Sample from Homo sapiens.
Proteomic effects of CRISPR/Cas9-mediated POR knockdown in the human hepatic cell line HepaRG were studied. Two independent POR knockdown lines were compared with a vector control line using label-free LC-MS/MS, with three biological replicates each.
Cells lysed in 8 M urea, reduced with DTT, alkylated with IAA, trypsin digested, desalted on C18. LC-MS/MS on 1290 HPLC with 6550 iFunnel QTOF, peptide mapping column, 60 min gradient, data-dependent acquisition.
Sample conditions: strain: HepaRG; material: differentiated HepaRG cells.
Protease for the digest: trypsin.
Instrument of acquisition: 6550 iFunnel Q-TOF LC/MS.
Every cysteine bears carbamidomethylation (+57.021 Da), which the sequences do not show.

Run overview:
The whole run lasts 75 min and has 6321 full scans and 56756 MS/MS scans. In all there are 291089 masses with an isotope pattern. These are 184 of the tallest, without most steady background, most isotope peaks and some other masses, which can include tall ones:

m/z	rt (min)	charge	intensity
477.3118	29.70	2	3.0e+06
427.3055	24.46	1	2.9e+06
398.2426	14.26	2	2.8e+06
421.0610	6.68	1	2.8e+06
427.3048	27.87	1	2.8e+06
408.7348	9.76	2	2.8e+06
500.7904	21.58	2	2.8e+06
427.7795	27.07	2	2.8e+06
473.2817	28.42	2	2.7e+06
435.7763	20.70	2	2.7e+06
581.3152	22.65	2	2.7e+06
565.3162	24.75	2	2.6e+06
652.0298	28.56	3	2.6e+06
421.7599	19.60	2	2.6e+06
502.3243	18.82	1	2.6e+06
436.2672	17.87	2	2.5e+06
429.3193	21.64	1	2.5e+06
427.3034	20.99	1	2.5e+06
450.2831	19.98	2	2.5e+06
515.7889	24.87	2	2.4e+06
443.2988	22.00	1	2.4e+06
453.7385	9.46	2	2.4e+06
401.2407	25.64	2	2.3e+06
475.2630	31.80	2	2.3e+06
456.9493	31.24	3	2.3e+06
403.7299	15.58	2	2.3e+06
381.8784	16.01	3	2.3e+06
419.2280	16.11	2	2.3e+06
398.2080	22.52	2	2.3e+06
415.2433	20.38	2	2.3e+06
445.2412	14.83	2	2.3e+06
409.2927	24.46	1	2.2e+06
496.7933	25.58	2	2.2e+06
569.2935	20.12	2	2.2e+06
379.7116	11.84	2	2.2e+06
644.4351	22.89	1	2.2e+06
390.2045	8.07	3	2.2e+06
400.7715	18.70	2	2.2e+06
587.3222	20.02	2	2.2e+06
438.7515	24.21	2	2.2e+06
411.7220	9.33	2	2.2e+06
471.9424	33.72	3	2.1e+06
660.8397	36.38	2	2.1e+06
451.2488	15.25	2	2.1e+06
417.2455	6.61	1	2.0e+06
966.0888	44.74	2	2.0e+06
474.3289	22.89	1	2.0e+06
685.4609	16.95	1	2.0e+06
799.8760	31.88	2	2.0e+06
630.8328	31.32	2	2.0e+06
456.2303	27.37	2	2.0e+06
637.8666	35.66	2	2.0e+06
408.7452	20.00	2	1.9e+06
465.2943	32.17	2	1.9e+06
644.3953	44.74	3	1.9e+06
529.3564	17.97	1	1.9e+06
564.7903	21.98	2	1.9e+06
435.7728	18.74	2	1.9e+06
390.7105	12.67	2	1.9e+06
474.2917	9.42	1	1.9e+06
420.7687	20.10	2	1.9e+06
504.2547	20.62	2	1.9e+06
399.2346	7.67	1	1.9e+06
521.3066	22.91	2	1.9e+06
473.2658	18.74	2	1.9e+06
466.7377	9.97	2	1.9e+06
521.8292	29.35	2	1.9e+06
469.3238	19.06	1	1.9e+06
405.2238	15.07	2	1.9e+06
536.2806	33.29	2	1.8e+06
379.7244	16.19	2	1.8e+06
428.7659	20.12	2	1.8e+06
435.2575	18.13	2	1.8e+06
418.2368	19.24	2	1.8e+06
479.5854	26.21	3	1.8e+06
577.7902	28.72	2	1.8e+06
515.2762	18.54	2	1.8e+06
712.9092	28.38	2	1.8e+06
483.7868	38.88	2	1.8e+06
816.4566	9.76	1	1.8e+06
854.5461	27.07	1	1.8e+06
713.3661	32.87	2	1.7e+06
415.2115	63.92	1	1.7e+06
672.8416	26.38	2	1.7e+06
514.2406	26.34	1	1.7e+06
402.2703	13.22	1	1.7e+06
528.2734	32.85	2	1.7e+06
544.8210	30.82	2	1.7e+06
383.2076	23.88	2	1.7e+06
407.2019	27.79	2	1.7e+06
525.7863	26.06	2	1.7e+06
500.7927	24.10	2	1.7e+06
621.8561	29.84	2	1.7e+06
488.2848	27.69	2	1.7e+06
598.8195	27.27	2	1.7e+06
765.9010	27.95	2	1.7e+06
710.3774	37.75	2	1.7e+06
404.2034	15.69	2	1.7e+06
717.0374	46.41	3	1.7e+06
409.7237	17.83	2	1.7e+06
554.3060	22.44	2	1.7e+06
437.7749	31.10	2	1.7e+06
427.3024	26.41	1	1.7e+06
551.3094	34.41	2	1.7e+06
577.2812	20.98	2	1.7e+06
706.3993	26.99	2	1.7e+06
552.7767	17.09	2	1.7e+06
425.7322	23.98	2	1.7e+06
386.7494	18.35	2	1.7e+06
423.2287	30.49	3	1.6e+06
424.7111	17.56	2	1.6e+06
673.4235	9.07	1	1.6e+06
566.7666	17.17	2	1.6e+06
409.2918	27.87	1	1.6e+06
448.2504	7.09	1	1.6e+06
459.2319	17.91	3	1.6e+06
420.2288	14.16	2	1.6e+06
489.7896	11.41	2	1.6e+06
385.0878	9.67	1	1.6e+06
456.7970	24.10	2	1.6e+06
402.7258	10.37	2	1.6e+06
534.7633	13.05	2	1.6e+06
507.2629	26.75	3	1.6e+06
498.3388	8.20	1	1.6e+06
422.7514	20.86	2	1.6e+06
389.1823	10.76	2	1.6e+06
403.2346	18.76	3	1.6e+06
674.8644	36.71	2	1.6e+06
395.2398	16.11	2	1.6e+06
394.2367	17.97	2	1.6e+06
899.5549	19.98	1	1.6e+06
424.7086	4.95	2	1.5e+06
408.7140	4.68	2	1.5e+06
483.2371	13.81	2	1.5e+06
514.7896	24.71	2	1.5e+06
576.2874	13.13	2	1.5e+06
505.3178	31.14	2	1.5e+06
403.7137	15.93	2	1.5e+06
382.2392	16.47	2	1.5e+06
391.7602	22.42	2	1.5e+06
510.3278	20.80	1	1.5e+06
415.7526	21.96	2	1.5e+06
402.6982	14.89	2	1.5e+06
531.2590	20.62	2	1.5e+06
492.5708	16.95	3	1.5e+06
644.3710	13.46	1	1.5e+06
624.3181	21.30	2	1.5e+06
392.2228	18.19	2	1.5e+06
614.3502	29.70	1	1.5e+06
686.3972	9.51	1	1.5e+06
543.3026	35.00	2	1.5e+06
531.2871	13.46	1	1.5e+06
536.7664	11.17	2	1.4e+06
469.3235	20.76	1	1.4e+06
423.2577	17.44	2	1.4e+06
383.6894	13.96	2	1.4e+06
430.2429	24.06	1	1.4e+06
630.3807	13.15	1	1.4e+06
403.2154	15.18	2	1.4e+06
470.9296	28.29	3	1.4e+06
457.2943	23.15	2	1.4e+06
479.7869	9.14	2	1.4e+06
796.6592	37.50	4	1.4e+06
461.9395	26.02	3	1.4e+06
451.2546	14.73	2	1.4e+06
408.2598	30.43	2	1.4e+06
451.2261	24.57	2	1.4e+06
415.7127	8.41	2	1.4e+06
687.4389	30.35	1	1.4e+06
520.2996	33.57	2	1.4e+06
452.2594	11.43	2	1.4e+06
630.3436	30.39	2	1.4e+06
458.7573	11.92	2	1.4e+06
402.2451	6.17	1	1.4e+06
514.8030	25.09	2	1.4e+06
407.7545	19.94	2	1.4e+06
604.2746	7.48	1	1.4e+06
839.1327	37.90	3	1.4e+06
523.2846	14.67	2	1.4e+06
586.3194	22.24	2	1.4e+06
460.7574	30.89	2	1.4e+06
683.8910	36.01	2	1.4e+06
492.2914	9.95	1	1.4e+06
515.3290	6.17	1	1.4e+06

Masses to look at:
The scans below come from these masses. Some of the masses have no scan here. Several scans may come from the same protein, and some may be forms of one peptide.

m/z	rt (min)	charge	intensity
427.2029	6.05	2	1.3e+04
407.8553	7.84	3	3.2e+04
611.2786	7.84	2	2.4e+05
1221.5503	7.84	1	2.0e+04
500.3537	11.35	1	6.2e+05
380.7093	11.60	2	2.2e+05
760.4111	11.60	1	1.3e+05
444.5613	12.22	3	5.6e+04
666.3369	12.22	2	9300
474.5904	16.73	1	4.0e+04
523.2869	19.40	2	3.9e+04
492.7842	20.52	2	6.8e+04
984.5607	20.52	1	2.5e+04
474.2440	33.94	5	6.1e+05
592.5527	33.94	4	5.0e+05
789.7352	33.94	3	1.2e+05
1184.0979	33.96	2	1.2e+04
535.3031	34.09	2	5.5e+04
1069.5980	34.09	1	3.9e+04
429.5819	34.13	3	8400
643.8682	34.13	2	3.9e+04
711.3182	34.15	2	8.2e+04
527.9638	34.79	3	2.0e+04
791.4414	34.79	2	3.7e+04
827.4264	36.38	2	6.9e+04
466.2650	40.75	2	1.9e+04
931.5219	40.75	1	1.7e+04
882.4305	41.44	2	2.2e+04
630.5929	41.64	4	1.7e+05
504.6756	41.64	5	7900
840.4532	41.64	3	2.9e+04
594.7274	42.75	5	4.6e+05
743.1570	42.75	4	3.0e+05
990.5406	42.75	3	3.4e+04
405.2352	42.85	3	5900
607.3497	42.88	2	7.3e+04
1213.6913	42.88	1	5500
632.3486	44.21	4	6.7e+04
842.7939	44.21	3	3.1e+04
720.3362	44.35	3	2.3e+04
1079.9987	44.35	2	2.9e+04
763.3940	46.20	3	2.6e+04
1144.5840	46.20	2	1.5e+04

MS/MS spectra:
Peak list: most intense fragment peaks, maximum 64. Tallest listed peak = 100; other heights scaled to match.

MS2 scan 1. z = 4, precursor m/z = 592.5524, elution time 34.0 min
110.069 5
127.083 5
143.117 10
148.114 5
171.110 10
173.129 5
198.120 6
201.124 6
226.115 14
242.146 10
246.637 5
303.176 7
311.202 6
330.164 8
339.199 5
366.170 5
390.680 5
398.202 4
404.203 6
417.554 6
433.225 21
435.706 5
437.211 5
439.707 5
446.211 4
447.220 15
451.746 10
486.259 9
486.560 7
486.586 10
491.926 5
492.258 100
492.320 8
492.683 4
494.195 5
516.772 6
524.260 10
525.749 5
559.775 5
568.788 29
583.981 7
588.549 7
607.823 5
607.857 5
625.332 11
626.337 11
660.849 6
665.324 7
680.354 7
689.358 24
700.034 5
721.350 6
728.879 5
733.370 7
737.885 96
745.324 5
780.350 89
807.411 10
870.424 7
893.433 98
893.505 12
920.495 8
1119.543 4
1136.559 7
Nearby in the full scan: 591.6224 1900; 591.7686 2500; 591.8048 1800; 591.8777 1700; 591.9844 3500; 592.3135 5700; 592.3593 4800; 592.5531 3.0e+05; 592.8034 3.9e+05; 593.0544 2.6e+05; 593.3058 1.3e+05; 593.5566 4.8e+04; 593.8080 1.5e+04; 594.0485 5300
Best candidate: AVEHLDDLPGALSELSDLHAHK
Confidence in the match: 0.99
Peak annotations:
m/z 110.069: immonium H
m/z 143.117: a2
m/z 171.110: b2
m/z 173.129: int(LS-28)
m/z 201.124: int(LS)
m/z 246.637: y4^2+
m/z 303.176: y5^2+
m/z 330.164: int(LSE)
m/z 339.199: int(LPGA)
m/z 390.680: b7^2+
m/z 404.203: y7^2+
m/z 437.211: b4
m/z 447.220: b8^2+
m/z 451.746: y8-18^2+
m/z 492.258: y4
m/z 524.260: b10^2+
m/z 559.775: b11^2+
m/z 568.788: y10^2+
m/z 625.332: y11^2+
m/z 660.849: y12^2+
m/z 665.324: b6
m/z 680.354: y13-18^2+
m/z 689.358: y13^2+
m/z 728.879: y14-18^2+
m/z 737.885: y14^2+
m/z 780.350: b7
m/z 807.411: y7
m/z 893.433: b8
m/z 920.495: y8
m/z 1119.543: y10-17
m/z 1136.559: y10

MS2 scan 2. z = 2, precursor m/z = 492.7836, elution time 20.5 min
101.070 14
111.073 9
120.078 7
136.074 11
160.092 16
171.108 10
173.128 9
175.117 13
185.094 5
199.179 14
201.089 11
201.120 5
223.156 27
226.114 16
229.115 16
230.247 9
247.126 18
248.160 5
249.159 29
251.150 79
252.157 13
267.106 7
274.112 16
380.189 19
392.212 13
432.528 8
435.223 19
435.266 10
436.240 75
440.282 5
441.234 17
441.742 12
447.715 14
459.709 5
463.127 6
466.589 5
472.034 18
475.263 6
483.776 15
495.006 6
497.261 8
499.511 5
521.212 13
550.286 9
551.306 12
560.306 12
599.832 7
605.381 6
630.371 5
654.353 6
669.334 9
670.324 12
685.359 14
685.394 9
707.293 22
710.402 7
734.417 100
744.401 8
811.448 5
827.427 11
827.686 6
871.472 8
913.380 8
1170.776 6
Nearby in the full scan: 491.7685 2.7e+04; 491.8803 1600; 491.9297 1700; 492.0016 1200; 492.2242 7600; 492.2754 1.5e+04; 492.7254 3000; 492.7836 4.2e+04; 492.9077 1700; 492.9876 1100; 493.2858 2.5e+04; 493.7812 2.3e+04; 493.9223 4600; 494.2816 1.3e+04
Best candidate: LHEAVFLR
Confidence in the match: 0.99
Peak annotations:
m/z 120.078: immonium F
m/z 175.117: y1
m/z 223.156: a2
m/z 226.114: b4^2+
m/z 251.150: b2
m/z 380.189: b3
m/z 435.266: y3
m/z 436.240: y7^2+
m/z 483.776: precursor-18^2+
m/z 550.286: b5
m/z 605.381: y5
m/z 734.417: y6
m/z 871.472: y7

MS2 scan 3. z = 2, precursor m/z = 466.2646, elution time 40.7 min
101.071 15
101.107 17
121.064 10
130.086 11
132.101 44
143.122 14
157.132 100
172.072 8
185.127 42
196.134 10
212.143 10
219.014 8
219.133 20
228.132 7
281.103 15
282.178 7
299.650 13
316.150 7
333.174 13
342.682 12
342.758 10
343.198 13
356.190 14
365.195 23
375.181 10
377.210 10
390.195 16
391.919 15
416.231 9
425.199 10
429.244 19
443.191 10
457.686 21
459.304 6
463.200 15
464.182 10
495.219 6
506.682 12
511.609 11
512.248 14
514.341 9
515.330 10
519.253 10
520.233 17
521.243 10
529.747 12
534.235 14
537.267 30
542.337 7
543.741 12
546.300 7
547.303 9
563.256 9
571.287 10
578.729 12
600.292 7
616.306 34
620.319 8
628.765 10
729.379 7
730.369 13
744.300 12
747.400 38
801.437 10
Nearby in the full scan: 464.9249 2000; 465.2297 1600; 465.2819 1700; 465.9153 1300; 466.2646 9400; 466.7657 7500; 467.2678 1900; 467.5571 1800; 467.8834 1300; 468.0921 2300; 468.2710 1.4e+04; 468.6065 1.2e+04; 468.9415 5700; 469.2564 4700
Best candidate: AIPLFGNSL
Confidence in the match: 0.99
Peak annotations:
m/z 132.101: y1
m/z 157.132: a2
m/z 185.127: b2
m/z 219.133: y2
m/z 282.178: b3
m/z 316.150: y3-17
m/z 333.174: y3
m/z 390.195: y4
m/z 519.253: y5-18
m/z 520.233: y5-17
m/z 537.267: y5
m/z 616.306: int(PLFGNS)
m/z 729.379: y7-18
m/z 730.369: y7-17
m/z 747.400: y7

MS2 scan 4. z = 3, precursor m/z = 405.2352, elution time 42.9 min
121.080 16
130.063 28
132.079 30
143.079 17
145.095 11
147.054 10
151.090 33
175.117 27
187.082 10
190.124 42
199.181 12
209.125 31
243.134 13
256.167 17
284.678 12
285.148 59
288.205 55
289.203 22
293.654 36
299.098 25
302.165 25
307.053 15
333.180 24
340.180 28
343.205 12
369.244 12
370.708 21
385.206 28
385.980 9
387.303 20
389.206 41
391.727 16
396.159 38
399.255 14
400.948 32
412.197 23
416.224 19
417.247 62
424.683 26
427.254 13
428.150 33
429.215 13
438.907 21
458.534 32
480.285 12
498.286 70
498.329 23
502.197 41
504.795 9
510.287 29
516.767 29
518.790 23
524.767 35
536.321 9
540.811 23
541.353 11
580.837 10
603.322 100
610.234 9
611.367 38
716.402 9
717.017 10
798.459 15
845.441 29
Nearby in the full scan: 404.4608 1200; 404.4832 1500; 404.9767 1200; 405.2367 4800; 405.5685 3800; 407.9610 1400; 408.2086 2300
Best candidate: AALLELWELR
Confidence in the match: 0.99
Peak annotations:
m/z 143.079: b2
m/z 175.117: y1
m/z 209.125: y3^2+
m/z 256.167: b3
m/z 288.205: y2
m/z 293.654: y4-17^2+
m/z 302.165: y4^2+
m/z 369.244: b4
m/z 417.247: y3
m/z 427.254: int(ALLE)
m/z 480.285: b5-18
m/z 498.286: b5
m/z 536.321: y8^2+
m/z 603.322: y4
m/z 611.367: b6
m/z 716.402: y5
m/z 845.441: y6

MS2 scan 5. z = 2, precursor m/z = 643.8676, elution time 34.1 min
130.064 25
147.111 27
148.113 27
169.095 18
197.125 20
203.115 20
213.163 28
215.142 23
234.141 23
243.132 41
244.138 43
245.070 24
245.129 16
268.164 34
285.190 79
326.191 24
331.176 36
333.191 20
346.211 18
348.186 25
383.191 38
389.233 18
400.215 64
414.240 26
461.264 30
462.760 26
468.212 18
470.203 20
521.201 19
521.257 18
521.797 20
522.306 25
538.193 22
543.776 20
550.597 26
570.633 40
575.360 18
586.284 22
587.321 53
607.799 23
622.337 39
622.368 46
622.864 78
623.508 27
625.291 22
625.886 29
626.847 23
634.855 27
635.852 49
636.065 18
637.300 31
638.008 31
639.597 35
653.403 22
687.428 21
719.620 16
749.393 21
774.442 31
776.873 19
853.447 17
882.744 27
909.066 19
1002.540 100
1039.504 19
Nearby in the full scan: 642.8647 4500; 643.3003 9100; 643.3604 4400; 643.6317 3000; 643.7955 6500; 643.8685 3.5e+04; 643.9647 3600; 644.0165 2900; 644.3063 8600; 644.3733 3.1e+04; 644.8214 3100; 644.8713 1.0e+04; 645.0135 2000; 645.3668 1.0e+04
Best candidate: LK(+43.01)DLEALLNSK
Confidence in the match: 0.90
Peak annotations:
m/z 147.111: y1
m/z 234.141: y2
m/z 268.164: b2-17
m/z 285.190: b2
m/z 348.186: y3
m/z 383.191: b3-17
m/z 400.215: b3
m/z 461.264: y4
m/z 587.321: y10^2+
m/z 634.855: precursor-18^2+
m/z 774.442: y7
m/z 1002.540: y9

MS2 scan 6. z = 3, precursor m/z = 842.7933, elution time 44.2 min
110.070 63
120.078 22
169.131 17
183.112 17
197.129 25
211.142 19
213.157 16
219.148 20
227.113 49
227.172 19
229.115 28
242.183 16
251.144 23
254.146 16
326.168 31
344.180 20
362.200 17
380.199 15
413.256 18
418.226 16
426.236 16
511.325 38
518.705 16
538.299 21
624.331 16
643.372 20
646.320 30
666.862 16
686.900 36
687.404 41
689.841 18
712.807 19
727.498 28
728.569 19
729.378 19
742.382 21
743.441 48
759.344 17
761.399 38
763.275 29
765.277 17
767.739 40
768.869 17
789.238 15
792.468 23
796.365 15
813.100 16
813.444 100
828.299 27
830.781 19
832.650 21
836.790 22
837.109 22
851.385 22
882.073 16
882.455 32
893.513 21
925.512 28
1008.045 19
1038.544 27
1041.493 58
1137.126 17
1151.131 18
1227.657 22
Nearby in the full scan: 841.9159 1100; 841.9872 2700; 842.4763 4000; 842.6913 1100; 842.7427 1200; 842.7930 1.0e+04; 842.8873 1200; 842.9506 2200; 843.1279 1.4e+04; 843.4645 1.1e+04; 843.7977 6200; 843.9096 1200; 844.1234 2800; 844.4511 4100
Best candidate: LLSHSLLVTLASHLPSDFTPAVHA
Confidence in the match: 0.90
Peak annotations:
m/z 110.070: immonium H
m/z 227.113: y2
m/z 227.172: b2
m/z 538.299: b5
m/z 646.320: y12^2+
m/z 686.900: b13^2+
m/z 687.404: b13^2+ isotope
m/z 689.841: y13^2+
m/z 742.382: y7
m/z 743.441: b14^2+
m/z 836.790: precursor-18^3+
m/z 837.109: precursor-17^3+
m/z 1008.045: b19-18^2+
m/z 1038.544: y20^2+
m/z 1041.493: y10

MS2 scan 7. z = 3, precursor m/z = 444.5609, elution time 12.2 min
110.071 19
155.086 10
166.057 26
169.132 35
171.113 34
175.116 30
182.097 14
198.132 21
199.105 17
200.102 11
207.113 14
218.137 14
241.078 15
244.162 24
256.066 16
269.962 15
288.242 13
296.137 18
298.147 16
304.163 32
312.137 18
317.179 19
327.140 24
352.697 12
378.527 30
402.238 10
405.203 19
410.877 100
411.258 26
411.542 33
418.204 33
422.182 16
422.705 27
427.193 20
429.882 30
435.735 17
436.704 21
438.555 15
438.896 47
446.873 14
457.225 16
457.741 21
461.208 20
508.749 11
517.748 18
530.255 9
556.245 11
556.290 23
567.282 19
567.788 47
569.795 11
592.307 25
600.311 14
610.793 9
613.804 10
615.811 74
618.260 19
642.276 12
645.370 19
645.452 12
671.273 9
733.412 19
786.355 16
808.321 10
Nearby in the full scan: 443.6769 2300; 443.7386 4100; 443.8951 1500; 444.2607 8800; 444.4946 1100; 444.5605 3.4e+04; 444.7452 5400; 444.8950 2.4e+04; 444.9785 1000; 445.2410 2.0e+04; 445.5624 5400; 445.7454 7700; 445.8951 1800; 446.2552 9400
Best candidate: TPVLLHDHDER
Confidence in the match: 0.99
Peak annotations:
m/z 110.071: immonium H
m/z 171.113: a2
m/z 175.116: y1
m/z 199.105: b2
m/z 304.163: y2
m/z 327.140: y5-18^2+
m/z 378.527: y9^3+
m/z 410.877: y10^3+
m/z 411.258: b4
m/z 438.555: precursor-18^3+
m/z 461.208: y7^2+
m/z 508.749: y8-18^2+
m/z 517.748: y8^2+
m/z 556.245: y4
m/z 567.282: y9^2+
m/z 615.811: y10^2+
m/z 671.273: y5
m/z 808.321: y6

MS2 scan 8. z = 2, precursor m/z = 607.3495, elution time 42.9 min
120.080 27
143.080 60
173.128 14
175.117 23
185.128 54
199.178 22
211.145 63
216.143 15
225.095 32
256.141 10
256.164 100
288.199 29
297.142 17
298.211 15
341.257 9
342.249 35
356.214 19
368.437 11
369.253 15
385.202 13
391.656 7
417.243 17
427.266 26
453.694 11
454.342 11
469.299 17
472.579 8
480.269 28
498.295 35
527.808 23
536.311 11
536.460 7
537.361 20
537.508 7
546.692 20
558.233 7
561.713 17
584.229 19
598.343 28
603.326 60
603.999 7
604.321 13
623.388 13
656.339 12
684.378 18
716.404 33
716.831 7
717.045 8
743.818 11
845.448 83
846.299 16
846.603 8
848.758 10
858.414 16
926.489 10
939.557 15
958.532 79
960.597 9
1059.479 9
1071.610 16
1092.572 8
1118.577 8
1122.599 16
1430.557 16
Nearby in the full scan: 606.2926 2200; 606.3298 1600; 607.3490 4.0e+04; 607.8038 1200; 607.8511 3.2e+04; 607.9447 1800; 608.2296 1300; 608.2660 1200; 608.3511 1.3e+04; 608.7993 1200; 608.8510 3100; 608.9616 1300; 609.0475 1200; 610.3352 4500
The same neutral mass as scan 4, at another charge and at about the same time. Shared peaks include that scan's b5, y1, y2, y3, y4, y5, y6 and y8^2+.
Best candidate: AALLELWELR
Confidence in the match: 0.99
Peak annotations:
m/z 143.080: b2
m/z 175.117: y1
m/z 185.128: int(AL)
m/z 256.164: b3
m/z 288.199: y2
m/z 298.211: int(ALL)
m/z 356.214: int(LLE)
m/z 369.253: b4
m/z 417.243: y3
m/z 469.299: int(LLEL)
m/z 498.295: b5
m/z 536.311: y8^2+
m/z 598.343: precursor-18^2+
m/z 603.326: y4
m/z 716.404: y5
m/z 845.448: y6
m/z 926.489: b8
m/z 958.532: y7
m/z 1071.610: y8

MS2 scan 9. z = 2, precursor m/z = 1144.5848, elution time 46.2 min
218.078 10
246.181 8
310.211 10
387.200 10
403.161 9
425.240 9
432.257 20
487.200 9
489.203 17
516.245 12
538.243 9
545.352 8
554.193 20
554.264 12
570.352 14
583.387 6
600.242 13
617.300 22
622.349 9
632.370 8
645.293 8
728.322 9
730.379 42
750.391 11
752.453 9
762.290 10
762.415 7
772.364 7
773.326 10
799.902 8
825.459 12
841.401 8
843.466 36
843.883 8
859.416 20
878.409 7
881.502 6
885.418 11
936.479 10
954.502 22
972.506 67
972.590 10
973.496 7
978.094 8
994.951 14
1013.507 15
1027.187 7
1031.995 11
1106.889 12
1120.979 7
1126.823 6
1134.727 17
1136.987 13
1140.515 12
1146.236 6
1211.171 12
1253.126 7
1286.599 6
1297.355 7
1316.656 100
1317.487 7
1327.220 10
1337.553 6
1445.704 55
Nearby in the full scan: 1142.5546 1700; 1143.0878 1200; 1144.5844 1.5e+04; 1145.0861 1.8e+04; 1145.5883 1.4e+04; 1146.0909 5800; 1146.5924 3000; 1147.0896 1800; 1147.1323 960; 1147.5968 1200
Best candidate: LLCETLLEPGCQLESLWVK
Confidence in the match: 0.99
Peak annotations:
m/z 246.181: y2
m/z 387.200: b3
m/z 403.161: int(LCE)
m/z 432.257: y3
m/z 516.245: b4
m/z 545.352: y4
m/z 617.300: b5
m/z 632.370: y5
m/z 730.379: b6
m/z 825.459: b7-18
m/z 843.466: b7
m/z 954.502: b8-18
m/z 972.506: b8
m/z 1286.599: b11
m/z 1316.656: y11
m/z 1445.704: y12

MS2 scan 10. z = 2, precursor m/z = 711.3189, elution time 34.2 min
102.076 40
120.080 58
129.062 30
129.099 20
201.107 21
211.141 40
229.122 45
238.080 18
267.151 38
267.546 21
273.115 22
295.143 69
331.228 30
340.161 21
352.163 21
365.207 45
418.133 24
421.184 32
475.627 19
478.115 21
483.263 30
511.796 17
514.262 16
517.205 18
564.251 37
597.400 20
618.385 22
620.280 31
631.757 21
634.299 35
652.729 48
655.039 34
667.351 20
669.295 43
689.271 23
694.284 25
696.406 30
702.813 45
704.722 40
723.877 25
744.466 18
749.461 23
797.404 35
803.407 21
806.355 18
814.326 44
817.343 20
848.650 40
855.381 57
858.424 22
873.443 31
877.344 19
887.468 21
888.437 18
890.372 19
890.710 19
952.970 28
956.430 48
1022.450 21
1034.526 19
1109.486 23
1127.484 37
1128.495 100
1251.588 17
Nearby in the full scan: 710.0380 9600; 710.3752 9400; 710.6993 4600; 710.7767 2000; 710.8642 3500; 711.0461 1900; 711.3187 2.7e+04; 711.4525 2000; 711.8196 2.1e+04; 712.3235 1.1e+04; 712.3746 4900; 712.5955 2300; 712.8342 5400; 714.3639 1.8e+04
Best candidate: FFGNTWAEMYR
Confidence in the match: 0.99
Peak annotations:
m/z 120.080: immonium F
m/z 267.151: a2
m/z 295.143: b2
m/z 352.163: b3
m/z 564.251: y9^2+
m/z 669.295: y5
m/z 702.813: precursor-17^2+
m/z 806.355: b7-18
m/z 855.381: y6
m/z 956.430: y7
m/z 1109.486: y9-18
m/z 1127.484: y9

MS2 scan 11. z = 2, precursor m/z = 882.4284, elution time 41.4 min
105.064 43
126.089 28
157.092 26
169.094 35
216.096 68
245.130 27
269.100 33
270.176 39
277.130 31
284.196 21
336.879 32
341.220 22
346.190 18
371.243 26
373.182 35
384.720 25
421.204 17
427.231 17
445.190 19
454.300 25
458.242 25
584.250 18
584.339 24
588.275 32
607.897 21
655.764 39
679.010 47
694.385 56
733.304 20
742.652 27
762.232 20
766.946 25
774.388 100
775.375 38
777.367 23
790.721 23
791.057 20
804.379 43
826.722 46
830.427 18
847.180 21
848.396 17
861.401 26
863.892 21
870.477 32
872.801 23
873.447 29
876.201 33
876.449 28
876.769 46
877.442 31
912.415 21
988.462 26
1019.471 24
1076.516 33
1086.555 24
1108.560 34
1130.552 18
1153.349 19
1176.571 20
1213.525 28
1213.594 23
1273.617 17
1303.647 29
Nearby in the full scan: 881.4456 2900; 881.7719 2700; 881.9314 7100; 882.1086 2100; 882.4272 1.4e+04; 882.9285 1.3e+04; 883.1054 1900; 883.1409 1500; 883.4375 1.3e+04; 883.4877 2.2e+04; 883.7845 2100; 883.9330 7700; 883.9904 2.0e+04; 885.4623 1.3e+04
Best candidate: no peptide assigned

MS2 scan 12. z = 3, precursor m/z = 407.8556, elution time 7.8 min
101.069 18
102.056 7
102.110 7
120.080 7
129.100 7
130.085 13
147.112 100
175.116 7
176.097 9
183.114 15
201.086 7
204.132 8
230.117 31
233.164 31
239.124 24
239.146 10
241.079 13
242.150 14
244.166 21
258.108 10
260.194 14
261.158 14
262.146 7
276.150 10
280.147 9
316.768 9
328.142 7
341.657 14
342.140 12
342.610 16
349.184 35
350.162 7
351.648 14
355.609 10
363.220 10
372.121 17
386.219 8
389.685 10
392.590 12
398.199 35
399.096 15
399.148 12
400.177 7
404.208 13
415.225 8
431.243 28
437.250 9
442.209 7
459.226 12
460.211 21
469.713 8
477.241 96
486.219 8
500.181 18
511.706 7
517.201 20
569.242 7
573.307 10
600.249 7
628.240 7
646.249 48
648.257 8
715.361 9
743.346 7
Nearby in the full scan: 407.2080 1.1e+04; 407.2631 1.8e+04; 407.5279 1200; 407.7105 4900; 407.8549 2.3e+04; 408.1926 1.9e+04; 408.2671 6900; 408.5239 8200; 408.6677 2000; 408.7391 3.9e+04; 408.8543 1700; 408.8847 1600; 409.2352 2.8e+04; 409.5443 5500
Best candidate: QEMQEVQSSR
Confidence in the match: 0.99
Peak annotations:
m/z 101.069: a1
m/z 102.056: immonium E
m/z 175.116: y1
m/z 230.117: a2
m/z 239.124: y4^2+
m/z 241.079: b2-17
m/z 258.108: b2
m/z 262.146: y2
m/z 280.147: y5-17^2+
m/z 349.184: y3
m/z 372.121: b3-17
m/z 459.226: y4-18
m/z 460.211: y4-17
m/z 477.241: y4
m/z 500.181: b4-17
m/z 517.201: b4
m/z 628.240: b5-18
m/z 646.249: b5

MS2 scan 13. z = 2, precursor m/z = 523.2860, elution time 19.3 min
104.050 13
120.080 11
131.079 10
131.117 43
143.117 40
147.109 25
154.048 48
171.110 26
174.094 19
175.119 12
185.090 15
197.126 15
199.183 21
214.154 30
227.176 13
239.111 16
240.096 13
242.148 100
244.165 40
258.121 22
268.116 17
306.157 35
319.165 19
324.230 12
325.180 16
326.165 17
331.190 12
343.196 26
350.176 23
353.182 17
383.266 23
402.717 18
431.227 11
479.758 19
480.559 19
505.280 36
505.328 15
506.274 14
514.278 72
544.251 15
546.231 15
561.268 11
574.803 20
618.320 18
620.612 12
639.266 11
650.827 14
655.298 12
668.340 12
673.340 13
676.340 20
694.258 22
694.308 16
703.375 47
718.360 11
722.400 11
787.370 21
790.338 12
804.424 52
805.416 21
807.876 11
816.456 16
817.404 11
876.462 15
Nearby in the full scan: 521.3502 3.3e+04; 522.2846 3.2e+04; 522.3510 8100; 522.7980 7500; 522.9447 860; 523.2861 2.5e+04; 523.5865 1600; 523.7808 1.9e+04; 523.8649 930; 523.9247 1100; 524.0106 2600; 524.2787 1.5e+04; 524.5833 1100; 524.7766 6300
Best candidate: not identified

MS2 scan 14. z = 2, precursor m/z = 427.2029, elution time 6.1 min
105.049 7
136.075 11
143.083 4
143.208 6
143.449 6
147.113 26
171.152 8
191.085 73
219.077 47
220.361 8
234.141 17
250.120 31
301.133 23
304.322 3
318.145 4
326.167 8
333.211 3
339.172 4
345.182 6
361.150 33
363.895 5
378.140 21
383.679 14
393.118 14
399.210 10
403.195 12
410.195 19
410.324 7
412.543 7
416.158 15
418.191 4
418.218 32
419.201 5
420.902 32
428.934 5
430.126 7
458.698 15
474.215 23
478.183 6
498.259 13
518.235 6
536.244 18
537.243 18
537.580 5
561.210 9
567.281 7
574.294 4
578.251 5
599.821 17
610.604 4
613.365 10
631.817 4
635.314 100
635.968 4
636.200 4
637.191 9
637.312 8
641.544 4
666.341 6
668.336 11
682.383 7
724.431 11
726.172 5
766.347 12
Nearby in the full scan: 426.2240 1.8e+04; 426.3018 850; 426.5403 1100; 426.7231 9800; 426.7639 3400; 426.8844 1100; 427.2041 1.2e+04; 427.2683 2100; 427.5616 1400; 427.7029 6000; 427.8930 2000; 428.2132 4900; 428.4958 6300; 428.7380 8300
Best candidate: SMVCTQK
Confidence in the match: 0.90
Peak annotations:
m/z 147.113: y1
m/z 191.085: a2
m/z 219.077: b2
m/z 318.145: b3
m/z 361.150: int(VCT)
m/z 383.679: y6^2+
m/z 418.191: precursor-18^2+
m/z 518.235: y4-18
m/z 536.244: y4
m/z 561.210: b5-18
m/z 635.314: y5
m/z 766.347: y6

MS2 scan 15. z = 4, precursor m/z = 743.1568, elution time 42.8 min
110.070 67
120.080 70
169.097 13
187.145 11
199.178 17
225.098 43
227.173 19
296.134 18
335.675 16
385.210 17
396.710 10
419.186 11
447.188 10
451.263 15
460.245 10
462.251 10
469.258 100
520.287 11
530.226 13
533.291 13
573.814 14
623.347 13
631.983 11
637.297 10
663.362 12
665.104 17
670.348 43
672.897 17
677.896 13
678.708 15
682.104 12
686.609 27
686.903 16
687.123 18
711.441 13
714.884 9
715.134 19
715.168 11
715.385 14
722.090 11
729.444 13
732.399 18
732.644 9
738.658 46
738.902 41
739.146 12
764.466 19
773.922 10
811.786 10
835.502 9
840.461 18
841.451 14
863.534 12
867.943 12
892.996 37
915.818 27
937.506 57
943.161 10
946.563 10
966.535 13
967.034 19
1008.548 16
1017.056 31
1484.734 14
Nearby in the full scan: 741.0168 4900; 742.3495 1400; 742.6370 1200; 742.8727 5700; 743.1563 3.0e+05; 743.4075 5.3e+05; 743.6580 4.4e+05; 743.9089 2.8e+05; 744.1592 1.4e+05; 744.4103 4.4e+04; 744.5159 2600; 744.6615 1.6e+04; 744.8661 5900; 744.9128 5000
Compared with scan 6, this peptide measures about 443.24 Da heavier. Shared peaks include scan 6's b2 and b13^2+. Shifted by that mass, divided by the ion's charge: scan 6's y2 to 670.348 (y6 here), y10 to 1484.734 (y14 here), y12^2+ to 867.943 (y16^2+ here).
Best candidate: LLSHSLLVTLASHLPSDFTPAVHASLDK
Confidence in the match: 0.99
Peak annotations:
m/z 110.070: immonium H
m/z 120.080: immonium F
m/z 169.097: int(PA)
m/z 199.178: a2
m/z 225.098: int(SH)
m/z 227.173: b2
m/z 296.134: int(ASH)
m/z 335.675: y6^2+
m/z 385.210: y7^2+
m/z 447.188: int(PSDF)
m/z 451.263: b4
m/z 460.245: y9-18^2+
m/z 462.251: y4
m/z 469.258: y9^2+
m/z 520.287: b5-18
m/z 533.291: y5
m/z 670.348: y6
m/z 677.896: b13-18^2+
m/z 686.609: y26^4+
m/z 686.903: b13^2+
m/z 714.884: y27^4+
m/z 715.134: y27^4+ isotope
m/z 715.385: y27^4+ 2nd isotope
m/z 738.658: precursor-18^4+
m/z 738.902: precursor-17^4+
m/z 764.466: b7
m/z 840.461: y8
m/z 863.534: b8
m/z 867.943: y16^2+
m/z 892.996: b17^2+
m/z 937.506: y9
m/z 946.563: b9-18
m/z 966.535: b18^2+
m/z 967.034: b18^2+ isotope
m/z 1017.056: b19^2+
m/z 1484.734: y14

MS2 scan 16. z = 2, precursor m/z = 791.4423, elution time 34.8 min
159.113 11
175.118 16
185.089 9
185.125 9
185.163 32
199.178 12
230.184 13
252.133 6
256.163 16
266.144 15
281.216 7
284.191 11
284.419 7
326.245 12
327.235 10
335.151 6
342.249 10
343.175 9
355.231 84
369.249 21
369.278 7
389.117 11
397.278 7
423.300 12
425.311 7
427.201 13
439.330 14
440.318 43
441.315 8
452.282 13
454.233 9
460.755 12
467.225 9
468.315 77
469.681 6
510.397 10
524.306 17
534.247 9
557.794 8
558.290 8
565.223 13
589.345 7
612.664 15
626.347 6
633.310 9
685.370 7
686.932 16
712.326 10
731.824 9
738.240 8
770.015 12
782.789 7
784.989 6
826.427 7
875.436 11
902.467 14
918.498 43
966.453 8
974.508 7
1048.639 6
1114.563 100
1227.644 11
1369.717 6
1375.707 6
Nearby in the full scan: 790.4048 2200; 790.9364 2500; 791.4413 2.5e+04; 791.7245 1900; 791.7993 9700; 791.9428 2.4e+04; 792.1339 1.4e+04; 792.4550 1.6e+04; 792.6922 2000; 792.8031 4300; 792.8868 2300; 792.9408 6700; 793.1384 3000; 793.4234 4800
Best candidate: VLAALPAAELVQACR
Confidence in the match: 0.99
Peak annotations:
m/z 175.118: y1
m/z 185.163: a2
m/z 256.163: int(LAA)
m/z 284.191: b3
m/z 327.235: a4
m/z 335.151: y2
m/z 355.231: b4
m/z 369.249: int(LAAL)
m/z 440.318: a5
m/z 468.315: b5
m/z 534.247: y4
m/z 557.794: y10^2+
m/z 558.290: y10^2+ isotope
m/z 633.310: y5
m/z 685.370: y13^2+
m/z 875.436: y7
m/z 1048.639: b11
m/z 1114.563: y10
m/z 1227.644: y11
m/z 1369.717: y13

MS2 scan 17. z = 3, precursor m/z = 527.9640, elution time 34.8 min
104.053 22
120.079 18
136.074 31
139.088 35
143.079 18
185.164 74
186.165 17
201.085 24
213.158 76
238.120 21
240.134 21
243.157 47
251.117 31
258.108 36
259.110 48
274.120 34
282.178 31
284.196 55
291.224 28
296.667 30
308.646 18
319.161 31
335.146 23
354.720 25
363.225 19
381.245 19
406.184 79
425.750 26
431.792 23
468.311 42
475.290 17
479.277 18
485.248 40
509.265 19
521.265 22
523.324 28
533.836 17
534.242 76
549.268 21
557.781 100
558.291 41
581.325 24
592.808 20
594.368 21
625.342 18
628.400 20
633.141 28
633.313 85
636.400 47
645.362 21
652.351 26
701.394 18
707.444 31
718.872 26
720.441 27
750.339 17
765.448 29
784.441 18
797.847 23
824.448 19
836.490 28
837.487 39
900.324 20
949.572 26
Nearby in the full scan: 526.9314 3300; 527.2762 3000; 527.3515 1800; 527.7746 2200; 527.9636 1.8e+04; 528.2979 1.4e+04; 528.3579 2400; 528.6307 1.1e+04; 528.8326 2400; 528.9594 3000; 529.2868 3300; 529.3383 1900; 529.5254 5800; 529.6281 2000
Same neutral mass as scan 16, at another charge and at about the same time. Recurring here: scan 16's b3, b5, y2, y4, y5 and y10^2+.
Best candidate: VLAALPAAELVQACR
Confidence in the match: 0.99
Peak annotations:
m/z 143.079: int(AA)
m/z 185.164: a2
m/z 186.165: a2 isotope
m/z 201.085: int(AE)
m/z 213.158: b2
m/z 240.134: int(PAA)
m/z 259.110: y4-17^2+
m/z 282.178: int(ALP)
m/z 284.196: b3
m/z 308.646: y5-17^2+
m/z 335.146: y2
m/z 406.184: y3
m/z 468.311: b5
m/z 509.265: y9^2+
m/z 534.242: y4
m/z 549.268: y10-17^2+
m/z 557.781: y10^2+
m/z 581.325: int(PAAELV)
m/z 633.313: y5
m/z 636.400: b7
m/z 707.444: b8
m/z 836.490: b9
m/z 949.572: b10

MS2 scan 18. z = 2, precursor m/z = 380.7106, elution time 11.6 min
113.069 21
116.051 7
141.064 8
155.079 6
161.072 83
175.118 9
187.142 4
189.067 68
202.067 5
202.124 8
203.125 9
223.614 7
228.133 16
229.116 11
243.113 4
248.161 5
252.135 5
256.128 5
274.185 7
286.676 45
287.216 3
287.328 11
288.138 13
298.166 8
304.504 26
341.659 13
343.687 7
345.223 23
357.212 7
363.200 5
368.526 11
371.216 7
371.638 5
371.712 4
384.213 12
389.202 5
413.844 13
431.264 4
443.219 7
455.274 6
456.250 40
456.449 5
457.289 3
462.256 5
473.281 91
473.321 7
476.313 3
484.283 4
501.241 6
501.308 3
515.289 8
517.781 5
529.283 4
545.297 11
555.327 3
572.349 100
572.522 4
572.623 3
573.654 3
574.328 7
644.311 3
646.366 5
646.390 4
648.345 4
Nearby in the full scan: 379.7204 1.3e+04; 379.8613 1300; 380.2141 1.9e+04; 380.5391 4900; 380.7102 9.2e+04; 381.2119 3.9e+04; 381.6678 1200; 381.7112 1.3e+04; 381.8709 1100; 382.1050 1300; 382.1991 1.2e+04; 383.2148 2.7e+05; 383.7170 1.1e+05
Best candidate: GMVQAVR
Confidence in the match: 0.99
Peak annotations:
m/z 161.072: a2
m/z 175.118: y1
m/z 189.067: b2
m/z 228.133: int(VQ)
m/z 274.185: y2
m/z 286.676: y5^2+
m/z 288.138: b3
m/z 343.687: y6-17^2+
m/z 345.223: y3
m/z 455.274: y4-18
m/z 456.250: y4-17
m/z 473.281: y4
m/z 555.327: y5-17
m/z 572.349: y5

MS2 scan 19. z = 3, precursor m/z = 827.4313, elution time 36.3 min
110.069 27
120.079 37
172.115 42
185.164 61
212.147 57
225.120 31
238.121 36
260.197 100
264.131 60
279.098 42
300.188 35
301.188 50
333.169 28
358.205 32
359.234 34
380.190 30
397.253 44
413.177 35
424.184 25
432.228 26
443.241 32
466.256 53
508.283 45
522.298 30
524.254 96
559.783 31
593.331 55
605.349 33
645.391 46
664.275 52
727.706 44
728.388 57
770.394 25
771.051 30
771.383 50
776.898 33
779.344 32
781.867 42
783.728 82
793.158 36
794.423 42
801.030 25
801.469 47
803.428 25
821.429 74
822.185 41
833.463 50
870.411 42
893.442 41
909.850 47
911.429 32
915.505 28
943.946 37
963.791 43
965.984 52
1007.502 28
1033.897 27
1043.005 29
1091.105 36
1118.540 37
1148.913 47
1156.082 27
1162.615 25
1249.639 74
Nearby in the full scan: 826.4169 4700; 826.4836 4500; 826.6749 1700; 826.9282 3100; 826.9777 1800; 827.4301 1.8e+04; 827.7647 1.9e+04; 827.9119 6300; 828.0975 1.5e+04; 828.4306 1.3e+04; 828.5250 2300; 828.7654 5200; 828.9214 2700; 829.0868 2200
Compared with scan 1, this peptide measures about 113.09 Da heavier. Shared peaks include that scan's b8, b10^2+ and b11^2+. Moved by the same mass, divided by the ion's charge: that scan's y4 to 605.349 (y5 here), y10 to 1249.639 (y11 here), y14^2+ to 794.423 (y15^2+ here).
Best candidate: AVEHLDDLPGALSELSDLHAHKL
Confidence in the match: 0.99
Peak annotations:
m/z 110.069: immonium H
m/z 260.197: y2
m/z 333.169: b6^2+
m/z 380.190: int(EHL)
m/z 397.253: y3
m/z 508.283: y9-18^2+
m/z 524.254: b10^2+
m/z 559.783: b11^2+
m/z 605.349: y5
m/z 727.706: y20^3+
m/z 794.423: y15^2+
m/z 821.429: precursor-18^3+
m/z 833.463: y7
m/z 893.442: b8
m/z 965.984: y18^2+
m/z 1118.540: b11
m/z 1162.615: y10
m/z 1249.639: y11

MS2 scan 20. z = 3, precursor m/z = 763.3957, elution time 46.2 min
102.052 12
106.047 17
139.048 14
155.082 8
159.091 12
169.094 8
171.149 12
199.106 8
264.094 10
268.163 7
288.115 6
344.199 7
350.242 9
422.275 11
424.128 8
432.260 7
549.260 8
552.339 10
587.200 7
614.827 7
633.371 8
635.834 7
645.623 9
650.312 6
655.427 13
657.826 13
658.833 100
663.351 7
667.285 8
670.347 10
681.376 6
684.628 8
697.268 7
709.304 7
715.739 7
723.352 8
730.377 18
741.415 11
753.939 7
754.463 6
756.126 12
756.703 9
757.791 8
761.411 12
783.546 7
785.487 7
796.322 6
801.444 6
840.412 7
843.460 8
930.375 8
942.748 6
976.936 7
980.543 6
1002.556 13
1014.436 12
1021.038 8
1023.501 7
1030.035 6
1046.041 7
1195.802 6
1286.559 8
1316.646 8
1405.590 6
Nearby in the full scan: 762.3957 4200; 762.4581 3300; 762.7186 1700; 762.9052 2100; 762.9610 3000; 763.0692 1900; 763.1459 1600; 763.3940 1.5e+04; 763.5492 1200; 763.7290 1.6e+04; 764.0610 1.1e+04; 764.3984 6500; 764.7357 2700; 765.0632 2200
Same neutral mass as scan 9, at another charge and at about the same time. Recurring here: that scan's b6, b7, y3 and y11.
Best candidate: LLCETLLEPGCQLESLWVK
Confidence in the match: 0.90
Peak annotations:
m/z 159.091: immonium W
m/z 432.260: y3
m/z 650.312: y11-17^2+
m/z 658.833: y11^2+
m/z 723.352: y12^2+
m/z 730.377: b6
m/z 761.411: y6
m/z 843.460: b7
m/z 1002.556: y8
m/z 1316.646: y11

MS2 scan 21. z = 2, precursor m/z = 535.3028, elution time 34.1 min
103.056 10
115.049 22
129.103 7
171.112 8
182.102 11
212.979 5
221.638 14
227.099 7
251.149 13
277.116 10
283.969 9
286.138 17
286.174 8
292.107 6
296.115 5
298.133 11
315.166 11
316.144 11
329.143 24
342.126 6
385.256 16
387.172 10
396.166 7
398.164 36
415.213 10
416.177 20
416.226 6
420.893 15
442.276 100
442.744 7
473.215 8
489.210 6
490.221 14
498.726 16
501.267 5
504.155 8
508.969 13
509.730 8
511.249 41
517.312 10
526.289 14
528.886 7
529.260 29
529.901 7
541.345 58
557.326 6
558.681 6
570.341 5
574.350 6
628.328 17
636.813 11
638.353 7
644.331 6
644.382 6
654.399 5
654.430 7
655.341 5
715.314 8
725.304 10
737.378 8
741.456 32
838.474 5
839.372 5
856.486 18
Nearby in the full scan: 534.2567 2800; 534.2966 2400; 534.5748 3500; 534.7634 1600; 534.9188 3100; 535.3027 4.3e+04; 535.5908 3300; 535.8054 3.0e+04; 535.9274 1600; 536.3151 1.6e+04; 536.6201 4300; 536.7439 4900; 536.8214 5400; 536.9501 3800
Best candidate: (+43.01)-AVDSLVPIGR
Confidence in the match: 0.90
Peak annotations:
m/z 115.049: b1
m/z 171.112: int(IG)
m/z 329.143: b3
m/z 398.164: b4-18
m/z 416.177: b4
m/z 442.276: y4
m/z 501.267: a5
m/z 511.249: b5-18
m/z 526.289: precursor-18^2+
m/z 529.260: b5
m/z 541.345: y5
m/z 628.328: b6
m/z 654.430: y6
m/z 741.456: y7
m/z 838.474: b8
m/z 856.486: y8

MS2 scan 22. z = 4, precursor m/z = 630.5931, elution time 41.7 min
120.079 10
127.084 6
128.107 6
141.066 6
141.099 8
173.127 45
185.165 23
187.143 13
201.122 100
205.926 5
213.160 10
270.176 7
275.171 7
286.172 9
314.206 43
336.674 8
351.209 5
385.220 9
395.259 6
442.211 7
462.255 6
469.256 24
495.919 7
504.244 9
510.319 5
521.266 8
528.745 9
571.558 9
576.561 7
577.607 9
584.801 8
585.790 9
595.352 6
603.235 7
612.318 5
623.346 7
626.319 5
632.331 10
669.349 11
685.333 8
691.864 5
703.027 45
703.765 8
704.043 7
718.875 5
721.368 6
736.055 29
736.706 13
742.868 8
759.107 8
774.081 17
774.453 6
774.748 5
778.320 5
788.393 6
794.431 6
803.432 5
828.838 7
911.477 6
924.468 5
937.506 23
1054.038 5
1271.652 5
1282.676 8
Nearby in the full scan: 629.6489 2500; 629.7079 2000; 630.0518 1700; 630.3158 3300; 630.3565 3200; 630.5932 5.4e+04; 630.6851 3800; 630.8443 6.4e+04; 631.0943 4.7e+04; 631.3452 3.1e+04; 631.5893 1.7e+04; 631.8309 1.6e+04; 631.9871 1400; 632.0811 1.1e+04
Against scan 15, the neutral mass is about 450.25 Da lighter. The peaks in common include that scan's y4, y9 and y9^2+. Moved by the same mass: that scan's b7 to 314.206 (b3 here).
Best candidate: SLLVTLASHLPSDFTPAVHASLDK
Confidence in the match: 0.90
Peak annotations:
m/z 120.079: immonium F
m/z 173.127: a2
m/z 185.165: int(LV-28)
m/z 201.122: b2
m/z 213.160: int(LV)
m/z 314.206: b3
m/z 395.259: b4-18
m/z 462.255: y4
m/z 469.256: y9^2+
m/z 584.801: y11-17^2+
m/z 669.349: y19^3+
m/z 685.333: y13-18^2+
m/z 703.027: y20^3+
m/z 736.055: y21^3+
m/z 742.868: y14^2+
m/z 937.506: y9
m/z 1054.038: y20^2+

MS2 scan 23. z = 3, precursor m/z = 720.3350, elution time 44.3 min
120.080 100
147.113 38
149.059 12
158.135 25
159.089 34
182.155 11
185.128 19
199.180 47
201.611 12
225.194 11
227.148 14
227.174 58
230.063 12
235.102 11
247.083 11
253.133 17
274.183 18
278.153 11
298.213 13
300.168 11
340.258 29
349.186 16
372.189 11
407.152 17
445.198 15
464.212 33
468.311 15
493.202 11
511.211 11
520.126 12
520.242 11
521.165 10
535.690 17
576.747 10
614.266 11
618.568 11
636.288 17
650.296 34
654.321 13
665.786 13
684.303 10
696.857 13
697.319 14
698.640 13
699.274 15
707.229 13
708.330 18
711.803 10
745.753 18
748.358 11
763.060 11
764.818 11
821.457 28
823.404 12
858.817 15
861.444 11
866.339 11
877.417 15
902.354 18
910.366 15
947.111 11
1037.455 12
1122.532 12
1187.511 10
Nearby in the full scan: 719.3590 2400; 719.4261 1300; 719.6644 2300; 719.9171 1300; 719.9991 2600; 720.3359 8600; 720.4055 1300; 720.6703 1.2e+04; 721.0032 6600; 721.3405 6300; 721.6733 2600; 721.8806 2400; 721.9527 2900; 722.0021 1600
Best candidate: LLLAGYDDFNCNIWDAMK
Confidence in the match: 0.99
Peak annotations:
m/z 120.080: immonium F
m/z 147.113: y1
m/z 159.089: immonium W
m/z 185.128: int(LA)
m/z 199.180: a2
m/z 227.174: b2
m/z 278.153: y2
m/z 298.213: int(LLA)
m/z 300.168: int(IW)
m/z 340.258: b3
m/z 349.186: y3
m/z 407.152: int(AGYD)
m/z 464.212: y4
m/z 468.311: b5
m/z 650.296: y5
m/z 764.818: y12^2+
m/z 861.444: b8
m/z 866.339: y14-17^2+
m/z 877.417: y7
m/z 910.366: y15^2+
m/z 1037.455: y8
m/z 1122.532: b10

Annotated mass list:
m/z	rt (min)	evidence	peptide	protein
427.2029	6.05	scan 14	SMVCTQK	RAD50
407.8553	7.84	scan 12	QEMQEVQSSR	HNRNPA2B1
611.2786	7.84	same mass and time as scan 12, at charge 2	QEMQEVQSSR	HNRNPA2B1
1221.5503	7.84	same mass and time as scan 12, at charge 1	QEMQEVQSSR	HNRNPA2B1
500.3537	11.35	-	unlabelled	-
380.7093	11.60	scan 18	GMVQAVR	ALDH1L1
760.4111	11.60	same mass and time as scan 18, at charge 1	GMVQAVR	ALDH1L1
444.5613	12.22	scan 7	TPVLLHDHDER	ACY1
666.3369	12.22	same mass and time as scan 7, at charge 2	TPVLLHDHDER	ACY1
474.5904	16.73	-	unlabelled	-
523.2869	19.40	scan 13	unlabelled	-
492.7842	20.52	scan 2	LHEAVFLR	ACY1
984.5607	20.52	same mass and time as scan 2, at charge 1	LHEAVFLR	ACY1
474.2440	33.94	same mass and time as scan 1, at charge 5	AVEHLDDLPGALSELSDLHAHK	HBA of Bos taurus (or a close relative), a contaminant
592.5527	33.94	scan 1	AVEHLDDLPGALSELSDLHAHK	HBA of Bos taurus (or a close relative), a contaminant
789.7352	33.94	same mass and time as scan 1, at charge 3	AVEHLDDLPGALSELSDLHAHK	HBA of Bos taurus (or a close relative), a contaminant
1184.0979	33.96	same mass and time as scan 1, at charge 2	AVEHLDDLPGALSELSDLHAHK	HBA of Bos taurus (or a close relative), a contaminant
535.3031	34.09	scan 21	(+43.01)-AVDSLVPIGR	ATP5F1A
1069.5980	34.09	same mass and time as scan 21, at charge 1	(+43.01)-AVDSLVPIGR	ATP5F1A
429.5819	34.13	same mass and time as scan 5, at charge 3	LK(+43.01)DLEALLNSK	LMNA
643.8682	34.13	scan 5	LK(+43.01)DLEALLNSK	LMNA
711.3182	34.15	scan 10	FFGNTWAEMYR	AKR7A3
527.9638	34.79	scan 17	VLAALPAAELVQACR	FBXO2
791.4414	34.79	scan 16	VLAALPAAELVQACR	FBXO2
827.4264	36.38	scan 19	AVEHLDDLPGALSELSDLHAHKL	HBA of Bos taurus (or a close relative), a contaminant
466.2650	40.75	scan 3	AIPLFGNSL	AKR7A3
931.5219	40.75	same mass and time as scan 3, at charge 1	AIPLFGNSL	AKR7A3
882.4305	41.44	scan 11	unlabelled	-
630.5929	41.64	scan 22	SLLVTLASHLPSDFTPAVHASLDK	HBA of Bos taurus (or a close relative), a contaminant
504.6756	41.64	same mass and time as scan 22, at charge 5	SLLVTLASHLPSDFTPAVHASLDK	HBA of Bos taurus (or a close relative), a contaminant
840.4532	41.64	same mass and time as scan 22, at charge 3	SLLVTLASHLPSDFTPAVHASLDK	HBA of Bos taurus (or a close relative), a contaminant
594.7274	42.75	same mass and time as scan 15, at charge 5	LLSHSLLVTLASHLPSDFTPAVHASLDK	HBA of Bos taurus (or a close relative), a contaminant
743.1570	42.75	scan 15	LLSHSLLVTLASHLPSDFTPAVHASLDK	HBA of Bos taurus (or a close relative), a contaminant
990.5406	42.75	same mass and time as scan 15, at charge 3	LLSHSLLVTLASHLPSDFTPAVHASLDK	HBA of Bos taurus (or a close relative), a contaminant
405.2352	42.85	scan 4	AALLELWELR	SPTAN1
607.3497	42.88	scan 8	AALLELWELR	SPTAN1
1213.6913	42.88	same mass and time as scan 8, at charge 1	AALLELWELR	SPTAN1
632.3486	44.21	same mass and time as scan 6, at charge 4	LLSHSLLVTLASHLPSDFTPAVHA	HBA of Bos taurus (or a close relative), a contaminant
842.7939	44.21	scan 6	LLSHSLLVTLASHLPSDFTPAVHA	HBA of Bos taurus (or a close relative), a contaminant
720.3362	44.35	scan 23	LLLAGYDDFNCNIWDAMK	GNB2
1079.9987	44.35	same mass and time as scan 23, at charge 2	LLLAGYDDFNCNIWDAMK	GNB2
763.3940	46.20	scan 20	LLCETLLEPGCQLESLWVK	RNH1
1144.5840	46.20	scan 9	LLCETLLEPGCQLESLWVK	RNH1

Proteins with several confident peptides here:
- Scans 1, 6, 15, 19 and 22: 5 peptides of Hemoglobin subunit alpha (HBA, P01966, Bos taurus), a common contaminant. These scans cover residues 70-92 and 101-128 of its 142 residues.
- Scans 2 and 7: 2 peptides of Aminoacylase-1 (ACY1, Q03154). These scans cover residues 368-386 of its 408 residues.
- Scans 3 and 10: 2 peptides of Aldo-keto reductase family 7 member A3 (AKR7A3, O95154). These scans cover residues 78-86 and 223-233 of its 331 residues.